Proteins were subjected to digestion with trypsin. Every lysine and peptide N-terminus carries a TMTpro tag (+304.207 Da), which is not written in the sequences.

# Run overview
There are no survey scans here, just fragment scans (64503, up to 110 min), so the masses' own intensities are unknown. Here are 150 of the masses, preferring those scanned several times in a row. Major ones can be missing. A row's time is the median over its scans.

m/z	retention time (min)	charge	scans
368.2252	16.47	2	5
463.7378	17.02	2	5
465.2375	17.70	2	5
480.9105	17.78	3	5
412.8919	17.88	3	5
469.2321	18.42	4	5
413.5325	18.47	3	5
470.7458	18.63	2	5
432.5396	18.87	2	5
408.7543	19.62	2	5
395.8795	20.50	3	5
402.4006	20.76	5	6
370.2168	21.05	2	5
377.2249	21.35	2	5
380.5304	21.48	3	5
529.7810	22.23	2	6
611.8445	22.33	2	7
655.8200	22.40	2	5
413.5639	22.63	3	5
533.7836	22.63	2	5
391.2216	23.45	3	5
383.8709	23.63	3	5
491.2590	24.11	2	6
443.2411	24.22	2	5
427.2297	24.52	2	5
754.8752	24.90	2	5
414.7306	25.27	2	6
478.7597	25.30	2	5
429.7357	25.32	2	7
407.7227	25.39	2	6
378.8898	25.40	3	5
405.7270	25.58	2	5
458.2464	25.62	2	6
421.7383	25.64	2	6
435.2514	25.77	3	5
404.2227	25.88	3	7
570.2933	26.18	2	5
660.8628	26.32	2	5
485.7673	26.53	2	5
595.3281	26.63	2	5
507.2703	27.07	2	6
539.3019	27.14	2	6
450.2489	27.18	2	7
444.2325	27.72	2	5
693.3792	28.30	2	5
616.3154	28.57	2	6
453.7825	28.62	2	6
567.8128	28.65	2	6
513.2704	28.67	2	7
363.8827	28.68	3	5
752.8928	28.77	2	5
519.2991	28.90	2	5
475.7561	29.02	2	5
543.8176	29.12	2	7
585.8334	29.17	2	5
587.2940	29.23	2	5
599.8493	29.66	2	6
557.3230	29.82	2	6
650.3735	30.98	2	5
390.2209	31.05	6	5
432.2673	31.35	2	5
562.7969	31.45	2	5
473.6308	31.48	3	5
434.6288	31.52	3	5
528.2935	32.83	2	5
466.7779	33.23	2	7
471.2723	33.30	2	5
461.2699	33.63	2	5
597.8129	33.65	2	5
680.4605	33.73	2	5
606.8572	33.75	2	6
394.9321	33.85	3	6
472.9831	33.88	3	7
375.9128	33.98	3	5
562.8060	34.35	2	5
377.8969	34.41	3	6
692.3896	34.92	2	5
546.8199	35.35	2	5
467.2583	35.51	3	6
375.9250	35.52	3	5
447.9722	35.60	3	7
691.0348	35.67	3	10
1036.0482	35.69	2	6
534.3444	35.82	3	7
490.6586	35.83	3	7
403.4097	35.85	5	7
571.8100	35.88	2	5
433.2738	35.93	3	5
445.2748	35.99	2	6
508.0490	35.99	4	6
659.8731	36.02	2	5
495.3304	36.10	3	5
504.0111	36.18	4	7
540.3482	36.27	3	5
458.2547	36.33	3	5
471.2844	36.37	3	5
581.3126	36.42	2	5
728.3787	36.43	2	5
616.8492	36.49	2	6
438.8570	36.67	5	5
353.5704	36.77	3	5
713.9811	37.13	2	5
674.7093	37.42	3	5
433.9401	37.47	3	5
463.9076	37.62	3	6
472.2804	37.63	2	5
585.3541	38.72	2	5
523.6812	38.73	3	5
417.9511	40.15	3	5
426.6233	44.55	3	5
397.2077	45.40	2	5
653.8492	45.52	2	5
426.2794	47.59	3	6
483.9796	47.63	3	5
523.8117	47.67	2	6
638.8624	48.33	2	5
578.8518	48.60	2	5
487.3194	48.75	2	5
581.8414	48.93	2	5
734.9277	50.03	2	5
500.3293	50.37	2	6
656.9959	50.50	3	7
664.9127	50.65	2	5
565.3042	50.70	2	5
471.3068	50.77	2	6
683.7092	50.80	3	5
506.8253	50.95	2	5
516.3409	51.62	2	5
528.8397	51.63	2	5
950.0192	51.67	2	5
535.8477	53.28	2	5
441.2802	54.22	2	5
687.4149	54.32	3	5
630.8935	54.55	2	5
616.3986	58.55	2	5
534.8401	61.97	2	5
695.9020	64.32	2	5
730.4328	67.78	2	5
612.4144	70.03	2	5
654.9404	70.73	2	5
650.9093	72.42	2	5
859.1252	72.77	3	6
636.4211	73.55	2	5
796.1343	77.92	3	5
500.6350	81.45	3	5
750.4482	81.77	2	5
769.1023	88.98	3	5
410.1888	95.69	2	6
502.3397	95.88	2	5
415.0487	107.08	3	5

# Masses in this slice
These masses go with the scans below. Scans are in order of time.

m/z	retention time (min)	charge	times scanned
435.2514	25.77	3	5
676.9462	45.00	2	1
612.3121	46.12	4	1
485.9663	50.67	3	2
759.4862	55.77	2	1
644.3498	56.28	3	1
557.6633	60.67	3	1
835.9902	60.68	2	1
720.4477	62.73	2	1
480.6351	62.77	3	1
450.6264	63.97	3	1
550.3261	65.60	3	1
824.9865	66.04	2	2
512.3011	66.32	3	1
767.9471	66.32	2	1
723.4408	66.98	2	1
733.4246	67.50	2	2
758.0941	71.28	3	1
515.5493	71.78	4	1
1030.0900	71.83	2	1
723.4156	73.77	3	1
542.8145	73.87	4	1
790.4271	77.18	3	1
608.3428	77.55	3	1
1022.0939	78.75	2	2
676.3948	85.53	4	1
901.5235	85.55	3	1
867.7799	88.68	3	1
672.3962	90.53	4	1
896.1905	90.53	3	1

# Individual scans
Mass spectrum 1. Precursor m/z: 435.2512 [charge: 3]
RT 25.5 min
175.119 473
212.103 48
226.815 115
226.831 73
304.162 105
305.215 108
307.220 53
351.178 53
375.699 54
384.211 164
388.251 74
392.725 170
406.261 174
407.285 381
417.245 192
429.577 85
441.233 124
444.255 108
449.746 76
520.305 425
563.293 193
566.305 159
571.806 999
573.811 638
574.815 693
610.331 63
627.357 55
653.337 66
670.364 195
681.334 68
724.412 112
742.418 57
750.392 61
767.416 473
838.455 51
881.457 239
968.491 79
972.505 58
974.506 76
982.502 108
What each peak is:
- y1 +R, 175.119
- y2 +E, 304.162
- y3 +I, 417.245
- y6(2+) +PNR, 392.725
- y7(2+) +N, 449.746
- b1 +T, 406.261
- b2 +N, 520.305
- b5(2+) +PNR, 444.255
- y5-17, 670.364
- y6-17, 767.416
- y6-17(2+), 384.211
- y7-17, 881.457
- y7-17(2+), 441.233
- precursor-17(3+), 429.577
- int(NP), 212.103
- int(PNRIE), 610.331
- whole tag, 305.215
First choice: TNPNRIER
Posterior probability: 0.99

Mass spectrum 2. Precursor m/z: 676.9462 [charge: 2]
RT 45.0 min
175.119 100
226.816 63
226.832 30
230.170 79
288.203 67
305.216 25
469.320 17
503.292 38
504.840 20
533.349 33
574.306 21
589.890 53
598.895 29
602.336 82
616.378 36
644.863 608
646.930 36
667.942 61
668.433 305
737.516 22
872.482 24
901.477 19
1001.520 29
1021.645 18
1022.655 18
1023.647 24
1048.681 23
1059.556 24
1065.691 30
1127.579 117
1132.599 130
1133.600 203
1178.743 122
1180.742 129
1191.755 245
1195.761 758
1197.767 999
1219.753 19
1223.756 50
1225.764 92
What each peak is:
- y1 +R, 175.119
- y2 +I, 288.203
- y5 +SAG, 503.292
- y6 +I, 616.378
- b1 +K, 737.516
- b4(2+) +ISA, 504.840
- b5 +G, 1065.691
- b5(2+), 533.349
- b6(2+) +I, 589.890
- precursor-18(2+), 667.942
- precursor-17(2+), 668.433
- whole tag, 305.216
First choice: KISAGIR
Posterior probability: 0.99

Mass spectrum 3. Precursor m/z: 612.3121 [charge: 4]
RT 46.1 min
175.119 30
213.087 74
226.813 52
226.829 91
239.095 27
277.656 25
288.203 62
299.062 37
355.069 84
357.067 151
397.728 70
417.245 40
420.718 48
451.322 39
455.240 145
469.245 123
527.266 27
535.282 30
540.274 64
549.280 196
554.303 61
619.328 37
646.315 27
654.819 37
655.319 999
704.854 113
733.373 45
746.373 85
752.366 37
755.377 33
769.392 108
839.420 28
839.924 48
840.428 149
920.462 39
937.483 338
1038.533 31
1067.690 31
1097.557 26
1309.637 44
What each peak is:
- y1 +R, 175.119
- y2 +L, 288.203
- y3 +E, 417.245
- y4 +H, 554.303
- y4(2+), 277.656
- y6 +NT, 769.392
- y7 +A, 840.428
- y7(2+), 420.718
- y8 +P, 937.483
- y8(2+), 469.245
- y9 +T, 1038.533
- b4(2+), 397.728
- b5(2+) +D, 455.240
- b7 +TS, 1097.557
- b7(2+), 549.280
- b9 +PD, 1309.637
- b9(2+), 655.319
- b10(2+) +V, 704.854
- b11(2+) +T, 755.377
- b13(2+) +PA, 839.420
- y6-17, 752.366
- y8-17, 920.462
- b7-18(2+), 540.274
- b9-18(2+), 646.315
- b11-18(2+), 746.373
- int(PD), 213.087
- b13(2+)+i, 839.924
First choice: RFADDTSPDVTPANTHELR
Posterior probability: 0.99

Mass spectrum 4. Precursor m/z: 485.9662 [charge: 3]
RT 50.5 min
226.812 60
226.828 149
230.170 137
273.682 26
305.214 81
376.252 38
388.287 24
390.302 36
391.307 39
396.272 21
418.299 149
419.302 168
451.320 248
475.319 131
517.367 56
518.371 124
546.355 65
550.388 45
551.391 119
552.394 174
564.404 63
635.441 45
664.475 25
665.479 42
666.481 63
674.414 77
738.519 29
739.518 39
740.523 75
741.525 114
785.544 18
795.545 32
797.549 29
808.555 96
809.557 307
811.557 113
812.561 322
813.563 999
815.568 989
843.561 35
What each peak is:
- y1 +K, 451.320
- y2 +L, 564.404
- y3 +A, 635.441
- b1 +A, 376.252
- b2 +V, 475.319
- b3 +A, 546.355
- b4 +Q, 674.414
- whole tag, 305.214
First choice: AVAQM[Oxidation]ALK
Posterior probability: 0.90

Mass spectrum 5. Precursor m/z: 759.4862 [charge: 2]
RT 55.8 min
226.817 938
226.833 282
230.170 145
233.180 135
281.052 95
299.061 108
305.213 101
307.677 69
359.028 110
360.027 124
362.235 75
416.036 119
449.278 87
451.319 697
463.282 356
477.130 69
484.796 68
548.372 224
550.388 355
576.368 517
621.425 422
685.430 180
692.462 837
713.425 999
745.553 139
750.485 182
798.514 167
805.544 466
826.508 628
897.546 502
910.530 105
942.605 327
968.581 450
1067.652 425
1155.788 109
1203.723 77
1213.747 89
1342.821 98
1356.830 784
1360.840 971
What each peak is:
- y1 +K, 451.319
- y2 +V, 550.388
- y3 +A, 621.425
- y4 +A, 692.462
- y5 +I, 805.544
- y6 +H, 942.605
- b1 +G, 362.235
- b2 +T, 463.282
- b3 +L, 576.368
- b4 +H, 713.425
- b5 +I, 826.508
- b6 +A, 897.546
- b6(2+), 449.278
- b7 +A, 968.581
- b7(2+), 484.796
- b8 +V, 1067.652
- a3, 548.372
- a4, 685.430
- a5, 798.514
- precursor-18(2+), 750.485
- whole tag, 305.213
First choice: GTLHIAAVK
Posterior probability: 0.99

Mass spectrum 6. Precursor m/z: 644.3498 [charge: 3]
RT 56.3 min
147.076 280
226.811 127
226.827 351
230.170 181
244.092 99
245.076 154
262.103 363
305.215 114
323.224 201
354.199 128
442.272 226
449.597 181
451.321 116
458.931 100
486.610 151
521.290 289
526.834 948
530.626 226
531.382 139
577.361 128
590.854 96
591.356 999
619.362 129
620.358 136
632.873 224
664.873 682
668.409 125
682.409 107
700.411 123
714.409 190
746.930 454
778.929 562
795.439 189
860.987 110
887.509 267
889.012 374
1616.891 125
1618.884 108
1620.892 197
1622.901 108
What each peak is:
- y1 +Q, 147.076
- y2 +D, 262.103
- b2 +TD, 521.290
- b3 +V, 620.358
- b4(2+) +K, 526.834
- b5(2+) +E, 591.356
- b6(2+) +M[Oxidation], 664.873
- b7(2+) +V, 714.409
- b8(2+) +E, 778.929
- y2-18, 244.092
- y2-17, 245.076
- whole tag, 305.215
First choice: TDVKEM[Oxidation]VELDQ
Posterior probability: 0.99

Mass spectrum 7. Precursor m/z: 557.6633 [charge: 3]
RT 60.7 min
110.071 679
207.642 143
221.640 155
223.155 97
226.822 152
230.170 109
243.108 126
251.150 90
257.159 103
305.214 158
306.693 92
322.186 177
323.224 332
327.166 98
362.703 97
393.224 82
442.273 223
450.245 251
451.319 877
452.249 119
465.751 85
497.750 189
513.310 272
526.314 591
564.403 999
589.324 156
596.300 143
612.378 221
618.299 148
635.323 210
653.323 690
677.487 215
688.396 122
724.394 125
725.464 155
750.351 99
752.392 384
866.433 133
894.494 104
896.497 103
What each peak is:
- y1 +K, 451.319
- y2 +L, 564.403
- y3 +L, 677.487
- b1 +M[Oxidation], 452.249
- b3 +SG, 596.300
- b4 +G, 653.323
- b5 +V, 752.392
- b6 +N, 866.433
- b4-64, 589.324
- b5-64, 688.396
- a5, 724.394
- int(NQ), 243.108
- whole tag, 305.214
First choice: M[Oxidation]SGGVNQLLK
Posterior probability: 0.99

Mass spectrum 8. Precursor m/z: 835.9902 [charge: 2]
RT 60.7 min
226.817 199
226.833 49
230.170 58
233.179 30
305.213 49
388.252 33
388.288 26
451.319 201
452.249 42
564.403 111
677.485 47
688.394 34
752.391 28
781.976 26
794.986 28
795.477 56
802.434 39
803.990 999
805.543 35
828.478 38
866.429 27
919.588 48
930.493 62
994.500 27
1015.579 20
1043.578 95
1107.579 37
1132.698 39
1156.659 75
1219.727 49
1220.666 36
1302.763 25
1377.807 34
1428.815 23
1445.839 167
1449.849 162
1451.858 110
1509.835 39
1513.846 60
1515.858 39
The same neutral mass as scan 7, in a different charge state and at about the same time. The peaks in common include scan 7's b1, b5, b6, y1, y2 and y3.
What each peak is:
- y1 +K, 451.319
- y2 +L, 564.403
- y3 +L, 677.485
- y4 +Q, 805.543
- y5 +N, 919.588
- y8 +GGV, 1132.698
- y9 +S, 1219.727
- b1 +M[Oxidation], 452.249
- b5, 752.391
- b6 +N, 866.429
- b7 +Q, 994.500
- b8 +L, 1107.579
- b9 +L, 1220.666
- b5-64, 688.394
- b6-64, 802.434
- b7-64, 930.493
- b8-64, 1043.578
- b9-64, 1156.659
- precursor-64(2+), 803.990
- whole tag, 305.213
First choice: M[Oxidation]SGGVNQLLK
Posterior probability: 0.99

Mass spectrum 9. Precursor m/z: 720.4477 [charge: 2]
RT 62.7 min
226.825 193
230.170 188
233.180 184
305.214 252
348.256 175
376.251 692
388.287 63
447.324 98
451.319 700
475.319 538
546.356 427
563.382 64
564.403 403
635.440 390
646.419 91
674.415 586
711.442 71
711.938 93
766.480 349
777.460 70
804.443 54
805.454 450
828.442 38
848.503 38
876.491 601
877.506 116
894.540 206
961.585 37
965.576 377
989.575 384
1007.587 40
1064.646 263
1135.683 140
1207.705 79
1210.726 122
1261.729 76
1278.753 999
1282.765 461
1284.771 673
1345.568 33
Compared with scan 4, the neutral mass is about 16.00 Da lighter. The peaks in common include scan 4's b1, b2, b3, b4, y1, y2 and y3.
What each peak is:
- y1 +K, 451.319
- y2 +L, 564.403
- y3 +A, 635.440
- y4 +M, 766.480
- y5 +Q, 894.540
- y6 +A, 965.576
- y7 +V, 1064.646
- b1 +A, 376.251
- b2 +V, 475.319
- b3 +A, 546.356
- b4 +Q, 674.415
- b5 +M, 805.454
- b6 +A, 876.491
- b7 +L, 989.575
- y5-17, 877.506
- a1, 348.256
- a2, 447.324
- a4, 646.419
- a5, 777.460
- a7, 961.585
- precursor-18(2+), 711.442
- precursor-17(2+), 711.938
- whole tag, 305.214
First choice: AVAQMALK
Posterior probability: 0.99

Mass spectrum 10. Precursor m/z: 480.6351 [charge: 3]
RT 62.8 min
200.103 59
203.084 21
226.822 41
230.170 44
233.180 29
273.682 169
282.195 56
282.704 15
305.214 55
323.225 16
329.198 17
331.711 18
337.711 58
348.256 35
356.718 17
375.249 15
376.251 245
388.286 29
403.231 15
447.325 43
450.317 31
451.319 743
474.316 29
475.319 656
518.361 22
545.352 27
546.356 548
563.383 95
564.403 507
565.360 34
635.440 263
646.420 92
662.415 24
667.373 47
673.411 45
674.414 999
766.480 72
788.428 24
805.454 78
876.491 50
The same neutral mass as scan 9, in a different charge state and at about the same time. Shared peaks include that scan's b3, b4, b5, b6, y1, y2, y3 and y4.
What each peak is:
- y1 +K, 451.319
- y2 +L, 564.403
- y2(2+), 282.704
- y3 +A, 635.440
- y4 +M, 766.480
- b1 +A, 376.251
- b2 +V, 475.319
- b3 +A, 546.356
- b4 +Q, 674.414
- b5 +M, 805.454
- b6 +A, 876.491
- b5-17, 788.428
- a1, 348.256
- a2, 447.325
- a3, 518.361
- a4, 646.420
- int(AQ), 200.103
- int(MA), 203.084
- whole tag, 305.214
First choice: AVAQMALK
Posterior probability: 0.99

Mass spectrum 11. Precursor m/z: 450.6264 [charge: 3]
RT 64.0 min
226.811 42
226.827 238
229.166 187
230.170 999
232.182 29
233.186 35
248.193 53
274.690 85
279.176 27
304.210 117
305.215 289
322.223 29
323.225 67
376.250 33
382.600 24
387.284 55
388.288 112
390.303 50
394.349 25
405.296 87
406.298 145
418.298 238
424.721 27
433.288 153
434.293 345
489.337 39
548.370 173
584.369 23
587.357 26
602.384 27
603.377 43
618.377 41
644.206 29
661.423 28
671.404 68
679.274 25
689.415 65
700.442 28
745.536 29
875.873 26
What each peak is:
- y2 +PK, 548.370
- y2(2+), 274.690
- y5(3+) +SSL, 279.176
- b1 +L, 418.298
- b3 +PS, 602.384
- b4 +S, 689.415
- y1-17, 434.293
- b3-18, 584.369
- b4-18, 671.404
- a1, 390.303
- a4, 661.423
- whole tag, 305.215
First choice: LPSSLPK
Posterior probability: 0.90

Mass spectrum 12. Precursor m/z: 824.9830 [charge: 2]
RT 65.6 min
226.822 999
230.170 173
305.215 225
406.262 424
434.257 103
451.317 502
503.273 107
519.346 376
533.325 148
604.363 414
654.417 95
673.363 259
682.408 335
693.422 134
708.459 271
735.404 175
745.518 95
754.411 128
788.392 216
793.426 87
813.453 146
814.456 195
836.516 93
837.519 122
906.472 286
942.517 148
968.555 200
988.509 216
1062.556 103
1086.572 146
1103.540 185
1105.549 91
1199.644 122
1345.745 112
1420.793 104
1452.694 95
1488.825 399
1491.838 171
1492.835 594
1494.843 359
What each peak is:
- y1 +K, 451.317
- y4 +GSL, 708.459
- y5 +Q, 836.516
- b1 +T, 406.262
- b2 +L, 519.346
- b3 +Y, 682.408
- b4 +M, 813.453
- a3, 654.417
- whole tag, 305.215
First choice: TLYMQGSLK
Posterior probability: 0.99

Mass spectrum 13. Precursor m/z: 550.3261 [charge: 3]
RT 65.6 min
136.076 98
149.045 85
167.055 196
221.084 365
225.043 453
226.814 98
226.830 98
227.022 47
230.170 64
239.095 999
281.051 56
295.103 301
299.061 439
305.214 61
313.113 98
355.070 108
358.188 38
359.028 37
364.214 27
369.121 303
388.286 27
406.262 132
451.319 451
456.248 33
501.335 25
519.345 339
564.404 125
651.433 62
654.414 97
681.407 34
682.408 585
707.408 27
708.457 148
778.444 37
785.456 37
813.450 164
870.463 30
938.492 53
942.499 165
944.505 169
Same neutral mass as scan 12, at another charge and at about the same time. Shared peaks include that scan's b1, b2, b3, b4, y1 and y4.
What each peak is:
- y1 +K, 451.319
- y2 +L, 564.404
- y3 +S, 651.433
- y4 +G, 708.457
- b1 +T, 406.262
- b2 +L, 519.345
- b3 +Y, 682.408
- b4 +M, 813.450
- b2-18, 501.335
- a3, 654.414
- a4, 785.456
- Y immonium, 136.076
- whole tag, 305.214
First choice: TLYMQGSLK
Posterior probability: 0.99

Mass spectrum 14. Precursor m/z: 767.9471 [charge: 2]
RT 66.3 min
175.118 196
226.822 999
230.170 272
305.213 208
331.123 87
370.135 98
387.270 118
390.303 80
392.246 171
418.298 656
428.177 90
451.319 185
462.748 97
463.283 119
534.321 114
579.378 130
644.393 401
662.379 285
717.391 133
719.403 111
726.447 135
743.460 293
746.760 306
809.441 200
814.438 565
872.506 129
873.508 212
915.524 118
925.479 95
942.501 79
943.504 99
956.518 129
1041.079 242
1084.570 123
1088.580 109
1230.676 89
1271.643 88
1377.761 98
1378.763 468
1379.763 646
What each peak is:
- y1 +K, 451.319
- y2 +Q, 579.378
- y3 +F, 726.447
- y4 +F, 873.508
- b1 +S, 392.246
- b2 +A, 463.283
- b3 +A, 534.321
- b4 +Q, 662.379
- b5 +F, 809.441
- b6 +F, 956.518
- b7 +Q, 1084.570
- whole tag, 305.213
First choice: SAAQFFQK
Posterior probability: 0.99

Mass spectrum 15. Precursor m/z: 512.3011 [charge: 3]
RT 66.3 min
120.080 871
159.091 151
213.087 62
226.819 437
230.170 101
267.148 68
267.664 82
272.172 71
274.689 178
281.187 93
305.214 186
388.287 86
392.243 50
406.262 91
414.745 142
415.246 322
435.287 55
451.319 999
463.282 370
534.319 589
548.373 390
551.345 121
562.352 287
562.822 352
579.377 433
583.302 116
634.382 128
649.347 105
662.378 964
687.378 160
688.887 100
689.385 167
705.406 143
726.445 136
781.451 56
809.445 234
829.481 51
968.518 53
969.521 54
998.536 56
The same neutral mass as scan 14, at another charge and at about the same time. Shared peaks include that scan's b1, b2, b3, b4, b5, y1, y2 and y3.
What each peak is:
- y1 +K, 451.319
- y2 +Q, 579.377
- y3 +F, 726.445
- b1 +S, 392.243
- b2 +A, 463.282
- b3 +A, 534.319
- b4 +Q, 662.378
- b5 +F, 809.445
- y2-17, 562.352
- a2, 435.287
- a4, 634.382
- a5, 781.451
- F immonium, 120.080
- whole tag, 305.214
First choice: SAAQFFQK
Posterior probability: 0.99

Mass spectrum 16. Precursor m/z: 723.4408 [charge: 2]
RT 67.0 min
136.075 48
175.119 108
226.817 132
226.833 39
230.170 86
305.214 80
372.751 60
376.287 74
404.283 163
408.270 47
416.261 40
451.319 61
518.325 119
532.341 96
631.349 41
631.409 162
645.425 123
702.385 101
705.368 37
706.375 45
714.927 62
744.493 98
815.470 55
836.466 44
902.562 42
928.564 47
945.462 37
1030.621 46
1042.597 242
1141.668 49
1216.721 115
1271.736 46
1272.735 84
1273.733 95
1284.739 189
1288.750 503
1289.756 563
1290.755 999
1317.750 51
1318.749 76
What each peak is:
- y1 +R, 175.119
- y3 +IQ, 416.261
- y5 +SQ, 631.349
- y6 +A, 702.385
- y7 +I, 815.470
- y8 +L, 928.564
- y9 +N, 1042.597
- b1 +V, 404.283
- b2 +N, 518.325
- b3 +L, 631.409
- b4 +I, 744.493
- b6 +AS, 902.562
- b7 +Q, 1030.621
- a1, 376.287
- precursor-17(2+), 714.927
- whole tag, 305.214
First choice: VNLIASQIQR
Posterior probability: 0.99

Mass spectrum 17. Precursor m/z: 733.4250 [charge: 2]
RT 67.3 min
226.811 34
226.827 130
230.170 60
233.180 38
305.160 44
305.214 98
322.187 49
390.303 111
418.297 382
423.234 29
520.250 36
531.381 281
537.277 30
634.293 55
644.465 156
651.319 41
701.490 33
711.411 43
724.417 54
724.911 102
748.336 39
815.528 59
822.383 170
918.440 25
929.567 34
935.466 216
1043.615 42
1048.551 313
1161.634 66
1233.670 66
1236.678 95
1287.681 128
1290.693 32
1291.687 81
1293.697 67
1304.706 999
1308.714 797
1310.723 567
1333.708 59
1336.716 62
What each peak is:
- y2 +FR, 322.187
- y3 +T, 423.234
- y4 +N, 537.277
- y5 +N, 651.319
- y7 +GN, 822.383
- y8 +I, 935.466
- y9 +I, 1048.551
- b1 +L, 418.297
- b2 +I, 531.381
- b3 +I, 644.465
- b4 +G, 701.490
- b5 +N, 815.528
- b6 +N, 929.567
- b7 +N, 1043.615
- y2-17, 305.160
- y4-17, 520.250
- y5-17, 634.293
- y6-17, 748.336
- y8-17, 918.440
- a1, 390.303
- precursor-18(2+), 724.417
- precursor-17(2+), 724.911
- whole tag, 305.214
First choice: LIIGNNNTFR
Posterior probability: 0.99

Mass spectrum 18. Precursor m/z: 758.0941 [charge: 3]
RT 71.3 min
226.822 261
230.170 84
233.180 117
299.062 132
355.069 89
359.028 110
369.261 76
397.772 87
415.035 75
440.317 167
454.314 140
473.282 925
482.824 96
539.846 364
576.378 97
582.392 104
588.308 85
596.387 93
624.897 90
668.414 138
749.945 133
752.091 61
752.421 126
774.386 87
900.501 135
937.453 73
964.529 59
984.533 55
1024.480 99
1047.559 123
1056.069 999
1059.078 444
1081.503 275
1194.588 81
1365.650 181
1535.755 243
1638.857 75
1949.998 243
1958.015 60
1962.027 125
What each peak is:
- y5, 473.282
- y6 +D, 588.308
- y7 +W, 774.386
- y8 +Y, 937.453
- y9 +S, 1024.480
- y10 +G, 1081.503
- y11 +I, 1194.588
- y13 +GN, 1365.650
- y15 +GI, 1535.755
- b1(2+) +K, 369.261
- b2(2+) +G, 397.772
- b3(2+) +I, 454.314
- b4(2+) +G, 482.824
- b5(2+) +N, 539.846
- b6(2+) +I, 596.387
- b7(2+) +G, 624.897
- b8(2+) +S, 668.414
- b9(2+) +Y, 749.945
- b11(2+) +WD, 900.501
- b13(2+) +GA, 964.529
- precursor-18(3+), 752.091
- precursor-17(3+), 752.421
First choice: KGIGNIGSYWDGAVAR
Posterior probability: 0.99

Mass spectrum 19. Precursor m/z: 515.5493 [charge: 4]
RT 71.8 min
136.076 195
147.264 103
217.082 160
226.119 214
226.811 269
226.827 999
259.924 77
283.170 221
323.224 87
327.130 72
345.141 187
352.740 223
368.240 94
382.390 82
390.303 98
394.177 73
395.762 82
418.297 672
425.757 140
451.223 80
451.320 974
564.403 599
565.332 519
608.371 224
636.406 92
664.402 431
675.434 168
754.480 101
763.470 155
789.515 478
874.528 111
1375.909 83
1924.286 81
What each peak is:
- y1 +K, 451.320
- y2 +L, 564.403
- y4 +PQ, 789.515
- b1 +L, 418.297
- b2 +M[Oxidation], 565.332
- b3 +V, 664.402
- b4 +V, 763.470
- y3-17, 675.434
- a1, 390.303
- a3, 636.406
- int(SE), 217.082
- int(PQ), 226.119
- int(SEQ-18), 327.130
- int(SEQ), 345.141
- Y immonium, 136.076
First choice: LM[Oxidation]VVSEQYPQLK
Posterior probability: 0.99

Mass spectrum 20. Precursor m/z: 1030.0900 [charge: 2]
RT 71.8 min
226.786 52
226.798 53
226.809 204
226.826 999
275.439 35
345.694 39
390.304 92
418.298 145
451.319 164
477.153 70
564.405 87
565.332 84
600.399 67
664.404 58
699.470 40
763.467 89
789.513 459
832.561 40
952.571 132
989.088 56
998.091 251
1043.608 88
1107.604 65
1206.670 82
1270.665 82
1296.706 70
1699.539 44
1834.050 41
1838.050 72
The same neutral mass as scan 19, in a different charge state and at about the same time. Recurring here: that scan's b1, b2, b3, b4, y1, y2 and y4.
What each peak is:
- y1 +K, 451.319
- y2 +L, 564.405
- y4 +PQ, 789.513
- y5 +Y, 952.571
- y8 +SEQ, 1296.706
- b1 +L, 418.298
- b2 +M[Oxidation], 565.332
- b3 +V, 664.404
- b4 +V, 763.467
- b7 +SEQ, 1107.604
- b8 +Y, 1270.665
- b3-64, 600.399
- b4-64, 699.470
- b7-64, 1043.608
- b8-64, 1206.670
- a1, 390.304
- precursor-64(2+), 998.091
First choice: LM[Oxidation]VVSEQYPQLK
Posterior probability: 0.99

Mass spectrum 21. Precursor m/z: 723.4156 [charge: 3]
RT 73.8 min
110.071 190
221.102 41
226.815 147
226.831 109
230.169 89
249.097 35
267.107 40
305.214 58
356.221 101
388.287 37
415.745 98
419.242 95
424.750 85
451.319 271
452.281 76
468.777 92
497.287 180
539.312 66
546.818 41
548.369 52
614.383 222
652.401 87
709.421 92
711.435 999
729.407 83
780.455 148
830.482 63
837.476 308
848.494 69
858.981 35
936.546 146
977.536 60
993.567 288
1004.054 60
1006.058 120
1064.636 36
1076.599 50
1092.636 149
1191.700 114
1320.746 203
What each peak is:
- y1 +K, 451.319
- y2 +Y, 614.383
- y3 +P, 711.435
- y3(2+), 356.221
- y4 +H, 848.494
- y4(2+), 424.750
- y5 +E, 977.536
- y6 +V, 1076.599
- y14(2+), 858.981
- b1 +F, 452.281
- b2 +S, 539.312
- b3 +L, 652.401
- b4 +G, 709.421
- b5 +A, 780.455
- b6 +G, 837.476
- b7 +V, 936.546
- b8 +G, 993.567
- b9 +V, 1092.636
- b10 +V, 1191.700
- b11 +E, 1320.746
- b12(2+) +H, 729.407
- y4-18, 830.482
- a9, 1064.636
- int(EH-18), 249.097
- int(EH), 267.107
- H immonium, 110.071
- whole tag, 305.214
First choice: FSLGAGVGVVEHPYK
Posterior probability: 0.99

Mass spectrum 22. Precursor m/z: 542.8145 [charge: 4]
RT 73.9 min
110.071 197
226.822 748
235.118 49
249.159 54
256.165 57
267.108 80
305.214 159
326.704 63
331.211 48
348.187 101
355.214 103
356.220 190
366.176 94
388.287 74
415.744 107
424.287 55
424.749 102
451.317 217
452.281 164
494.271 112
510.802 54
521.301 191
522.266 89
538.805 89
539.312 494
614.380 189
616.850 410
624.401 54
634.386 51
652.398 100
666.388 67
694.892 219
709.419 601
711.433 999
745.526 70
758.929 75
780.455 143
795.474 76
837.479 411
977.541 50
Same neutral mass as scan 21, in a different charge state and at about the same time. The peaks in common include scan 21's b5, b6, y1, y2, y3, y3(2+), y4(2+) and y5.
What each peak is:
- y1 +K, 451.317
- y2 +Y, 614.380
- y3 +P, 711.433
- y3(2+), 356.220
- y4(2+) +H, 424.749
- y5 +E, 977.541
- y6(2+) +V, 538.805
- y8(2+) +GV, 616.850
- y9(2+) +V, 666.388
- y10(2+) +G, 694.892
- y12(2+) +GA, 758.929
- b1 +F, 452.281
- b2 +S, 539.312
- b3 +L, 652.398
- b4 +G, 709.419
- b5 +A, 780.455
- b6 +G, 837.479
- b2-18, 521.301
- b3-18, 634.386
- a1, 424.287
- a3, 624.401
- int(HP), 235.118
- int(VGV), 256.165
- int(EH), 267.108
- int(VEH), 366.176
- H immonium, 110.071
- whole tag, 305.214
First choice: FSLGAGVGVVEHPYK
Posterior probability: 0.99

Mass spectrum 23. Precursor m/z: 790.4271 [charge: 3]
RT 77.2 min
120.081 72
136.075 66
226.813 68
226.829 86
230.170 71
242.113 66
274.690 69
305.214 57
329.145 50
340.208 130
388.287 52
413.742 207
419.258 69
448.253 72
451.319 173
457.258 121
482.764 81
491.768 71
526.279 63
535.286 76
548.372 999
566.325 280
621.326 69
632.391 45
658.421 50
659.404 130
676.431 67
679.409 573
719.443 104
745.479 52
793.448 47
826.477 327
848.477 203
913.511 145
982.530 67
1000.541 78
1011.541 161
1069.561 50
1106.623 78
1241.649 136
What each peak is:
- y1 +K, 451.319
- y2 +P, 548.372
- y2(2+), 274.690
- y3 +Q, 676.431
- y5 +GD, 848.477
- y6 +Y, 1011.541
- b1 +N, 419.258
- b2 +F, 566.325
- b3 +I, 679.409
- b4 +F, 826.477
- b5 +S, 913.511
- b6 +S, 1000.541
- y3-18, 658.421
- y3-17, 659.404
- b6-18, 982.530
- b7-18, 1069.561
- b9-18, 1241.649
- F immonium, 120.081
- Y immonium, 136.075
- whole tag, 305.214
First choice: NFIFSSSATVYGDQPK
Posterior probability: 0.99

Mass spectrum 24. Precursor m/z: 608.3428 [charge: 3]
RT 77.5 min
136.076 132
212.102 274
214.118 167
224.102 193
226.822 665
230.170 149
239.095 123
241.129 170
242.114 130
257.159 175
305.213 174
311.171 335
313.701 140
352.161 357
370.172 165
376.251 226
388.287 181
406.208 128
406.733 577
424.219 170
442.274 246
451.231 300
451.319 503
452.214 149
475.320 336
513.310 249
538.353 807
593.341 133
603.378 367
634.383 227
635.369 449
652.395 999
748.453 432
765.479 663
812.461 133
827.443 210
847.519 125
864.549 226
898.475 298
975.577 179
What each peak is:
- y5, 593.341
- y7 +AY, 827.443
- y8 +A, 898.475
- b1 +H, 442.274
- b2 +A, 513.310
- b2(2+), 257.159
- b3(2+) +L, 313.701
- b5 +EG, 812.461
- b5(2+), 406.733
- Y immonium, 136.076
- whole tag, 305.213
First choice: HALEGIAAYYAALR
Posterior probability: 0.99

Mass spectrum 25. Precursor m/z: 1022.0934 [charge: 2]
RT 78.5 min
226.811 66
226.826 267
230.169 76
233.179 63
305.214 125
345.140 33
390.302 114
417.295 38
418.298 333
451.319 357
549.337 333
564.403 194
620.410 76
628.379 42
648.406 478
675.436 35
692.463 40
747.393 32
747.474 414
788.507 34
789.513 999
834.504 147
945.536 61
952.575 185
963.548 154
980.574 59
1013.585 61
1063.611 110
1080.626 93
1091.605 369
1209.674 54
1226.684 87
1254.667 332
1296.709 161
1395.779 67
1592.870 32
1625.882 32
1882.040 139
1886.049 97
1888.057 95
Against scan 20, this peptide measures about 15.99 Da lighter. Recurring here: scan 20's b1, y1, y2, y4, y5 and y8. Shifted by that mass: that scan's b2 to 549.337, b3 to 648.406, b4 to 747.474, b7 to 1091.605, b8 to 1254.667.
What each peak is:
- y1 +K, 451.319
- y2 +L, 564.403
- y3 +Q, 692.463
- y4 +P, 789.513
- y5 +Y, 952.575
- y6 +Q, 1080.626
- y7 +E, 1209.674
- y8 +S, 1296.709
- y9 +V, 1395.779
- y11 +MV, 1625.882
- b1 +L, 418.298
- b2 +M, 549.337
- b3 +V, 648.406
- b4 +V, 747.474
- b5 +S, 834.504
- b6 +E, 963.548
- b7 +Q, 1091.605
- b8 +Y, 1254.667
- b11 +PQL, 1592.870
- y3-17, 675.436
- y6-17, 1063.611
- b6-18, 945.536
- a1, 390.302
- a3, 620.410
- precursor-17(2+), 1013.585
- int(SEQ), 345.140
- whole tag, 305.214
First choice: LMVVSEQYPQLK
Posterior probability: 0.99

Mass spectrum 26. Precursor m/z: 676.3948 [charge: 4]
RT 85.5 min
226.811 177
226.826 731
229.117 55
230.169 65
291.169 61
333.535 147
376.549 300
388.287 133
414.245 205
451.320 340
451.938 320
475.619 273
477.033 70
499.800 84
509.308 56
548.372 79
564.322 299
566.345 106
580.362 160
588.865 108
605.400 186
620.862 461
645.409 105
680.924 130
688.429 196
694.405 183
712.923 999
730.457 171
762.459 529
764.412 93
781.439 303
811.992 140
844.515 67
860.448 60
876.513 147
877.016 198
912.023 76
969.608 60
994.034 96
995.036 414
What each peak is:
- y1 +K, 451.320
- y2 +E, 580.362
- y3 +N, 694.405
- y4 +S, 781.439
- b3(2+) +M[Oxidation]NK, 499.800
- b4(2+) +E, 564.322
- b5(2+) +I, 620.862
- b7(2+) +LA, 712.923
- b8(2+) +V, 762.459
- b9(2+) +V, 811.992
- b10(2+) +E, 876.513
- y4-17, 764.412
- int(VE), 229.117
- b10(2+)+i, 877.016
First choice: M[Oxidation]NKEILAVVEAVSNEK
Posterior probability: 0.99

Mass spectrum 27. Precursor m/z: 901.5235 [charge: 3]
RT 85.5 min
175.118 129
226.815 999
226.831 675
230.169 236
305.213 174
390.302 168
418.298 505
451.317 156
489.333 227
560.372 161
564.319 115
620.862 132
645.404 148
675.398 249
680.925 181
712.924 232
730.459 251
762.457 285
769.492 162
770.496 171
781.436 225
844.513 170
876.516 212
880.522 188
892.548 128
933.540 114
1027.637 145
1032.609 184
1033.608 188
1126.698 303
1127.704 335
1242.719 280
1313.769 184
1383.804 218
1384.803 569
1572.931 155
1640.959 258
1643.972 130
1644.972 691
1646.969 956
The same neutral mass as scan 26, at another charge and at about the same time. Recurring here: that scan's b4(2+), b5(2+), b7(2+), b8(2+), b10(2+), y1 and y4.
What each peak is:
- y1 +K, 451.317
- y4 +SNE, 781.436
- b4(2+), 564.319
- b5(2+) +I, 620.862
- b7(2+) +LA, 712.924
- b8(2+) +V, 762.457
- b10(2+) +VE, 876.516
- y6-18, 933.540
- whole tag, 305.213
First choice: M[Oxidation]NKEILAVVEAVSNEK
Posterior probability: 0.99

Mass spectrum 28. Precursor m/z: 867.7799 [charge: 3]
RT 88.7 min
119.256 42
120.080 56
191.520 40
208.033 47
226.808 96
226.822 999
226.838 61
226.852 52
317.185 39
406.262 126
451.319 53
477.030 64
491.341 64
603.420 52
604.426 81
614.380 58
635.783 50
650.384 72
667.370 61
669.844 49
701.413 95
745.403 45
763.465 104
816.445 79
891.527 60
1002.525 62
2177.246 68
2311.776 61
What each peak is:
- y1 +K, 451.319
- y2 +Y, 614.380
- y3 +S, 701.413
- y4 +D, 816.445
- y5 +W, 1002.525
- b1 +T, 406.262
- b3 +PF, 650.384
- b4 +L, 763.465
- b5 +Q, 891.527
- F immonium, 120.080
First choice: TPFLQGENFNFWDSYK
Posterior probability: 0.99

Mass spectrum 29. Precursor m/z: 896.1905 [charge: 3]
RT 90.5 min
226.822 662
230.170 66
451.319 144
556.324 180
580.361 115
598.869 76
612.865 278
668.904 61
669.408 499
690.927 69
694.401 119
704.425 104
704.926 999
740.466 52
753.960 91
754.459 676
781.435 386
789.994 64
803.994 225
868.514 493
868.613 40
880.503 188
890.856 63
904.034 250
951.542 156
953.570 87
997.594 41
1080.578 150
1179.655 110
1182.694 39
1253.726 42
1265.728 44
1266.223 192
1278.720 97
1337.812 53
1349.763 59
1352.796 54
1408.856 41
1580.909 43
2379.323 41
Against scan 27, this peptide measures about 16.00 Da lighter. The peaks in common include that scan's y1 and y4. Moved by the same mass, divided by the ion's charge: that scan's b4(2+) to 556.324, b5(2+) to 612.865, b7(2+) to 704.926, b8(2+) to 754.459, b10(2+) to 868.514.
What each peak is:
- y1 +K, 451.319
- y2 +E, 580.361
- y3 +N, 694.401
- y4 +S, 781.435
- y5 +V, 880.503
- y6 +A, 951.542
- y7 +E, 1080.578
- y8 +V, 1179.655
- y9 +V, 1278.720
- y10 +A, 1349.763
- b4(2+), 556.324
- b5(2+) +I, 612.865
- b6 +L, 1337.812
- b6(2+), 669.408
- b7 +A, 1408.856
- b7(2+), 704.926
- b8(2+) +V, 754.459
- b9(2+) +V, 803.994
- b10(2+) +E, 868.514
- b11(2+) +A, 904.034
- b12(2+) +V, 953.570
First choice: MNKEILAVVEAVSNEK
Posterior probability: 0.99

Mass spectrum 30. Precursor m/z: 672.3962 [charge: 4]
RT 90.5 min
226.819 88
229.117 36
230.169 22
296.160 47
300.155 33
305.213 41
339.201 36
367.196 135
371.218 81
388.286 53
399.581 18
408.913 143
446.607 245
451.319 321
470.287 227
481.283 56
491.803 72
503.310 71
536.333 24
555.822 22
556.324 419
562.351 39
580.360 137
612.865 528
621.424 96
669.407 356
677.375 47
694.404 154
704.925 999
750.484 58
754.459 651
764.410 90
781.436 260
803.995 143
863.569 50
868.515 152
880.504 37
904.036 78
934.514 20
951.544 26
Same neutral mass as scan 29, at another charge and at about the same time. Shared peaks include scan 29's b10(2+), b11(2+), y1, y2, y3, y4, y5 and y6.
What each peak is:
- y1 +K, 451.319
- y2 +E, 580.360
- y3 +N, 694.404
- y4 +S, 781.436
- y5 +V, 880.504
- y6 +A, 951.544
- b3(2+) +MNK, 491.803
- b4(2+) +E, 556.324
- b5(2+) +I, 612.865
- b6(2+) +L, 669.407
- b7(2+) +A, 704.925
- b8(2+) +V, 754.459
- b9(2+) +V, 803.995
- b10(2+) +E, 868.515
- b11(2+) +A, 904.036
- y2-18, 562.351
- y3-17, 677.375
- y4-17, 764.410
- y6-17, 934.514
- int(VE), 229.117
- int(VEA), 300.155
- whole tag, 305.213
First choice: MNKEILAVVEAVSNEK
Posterior probability: 0.99

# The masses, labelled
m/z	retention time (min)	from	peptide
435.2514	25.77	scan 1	TNPNRIER
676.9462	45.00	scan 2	KISAGIR
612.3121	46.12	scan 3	RFADDTSPDVTPANTHELR
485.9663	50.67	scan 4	AVAQM[Oxidation]ALK
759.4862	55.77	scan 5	GTLHIAAVK
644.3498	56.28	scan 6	TDVKEM[Oxidation]VELDQ
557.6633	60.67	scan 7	M[Oxidation]SGGVNQLLK
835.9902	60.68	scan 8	M[Oxidation]SGGVNQLLK
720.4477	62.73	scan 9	AVAQMALK
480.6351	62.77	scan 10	AVAQMALK
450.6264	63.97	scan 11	LPSSLPK
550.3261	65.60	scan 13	TLYMQGSLK
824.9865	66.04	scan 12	TLYMQGSLK
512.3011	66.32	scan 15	SAAQFFQK
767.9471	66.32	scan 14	SAAQFFQK
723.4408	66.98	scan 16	VNLIASQIQR
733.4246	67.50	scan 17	LIIGNNNTFR
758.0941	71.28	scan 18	KGIGNIGSYWDGAVAR
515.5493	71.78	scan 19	LM[Oxidation]VVSEQYPQLK
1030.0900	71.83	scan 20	LM[Oxidation]VVSEQYPQLK
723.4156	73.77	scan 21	FSLGAGVGVVEHPYK
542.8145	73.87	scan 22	FSLGAGVGVVEHPYK
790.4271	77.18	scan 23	NFIFSSSATVYGDQPK
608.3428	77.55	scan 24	HALEGIAAYYAALR
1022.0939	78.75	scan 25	LMVVSEQYPQLK
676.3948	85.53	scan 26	M[Oxidation]NKEILAVVEAVSNEK
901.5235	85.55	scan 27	M[Oxidation]NKEILAVVEAVSNEK
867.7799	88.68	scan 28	TPFLQGENFNFWDSYK
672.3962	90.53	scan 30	MNKEILAVVEAVSNEK
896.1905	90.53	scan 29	MNKEILAVVEAVSNEK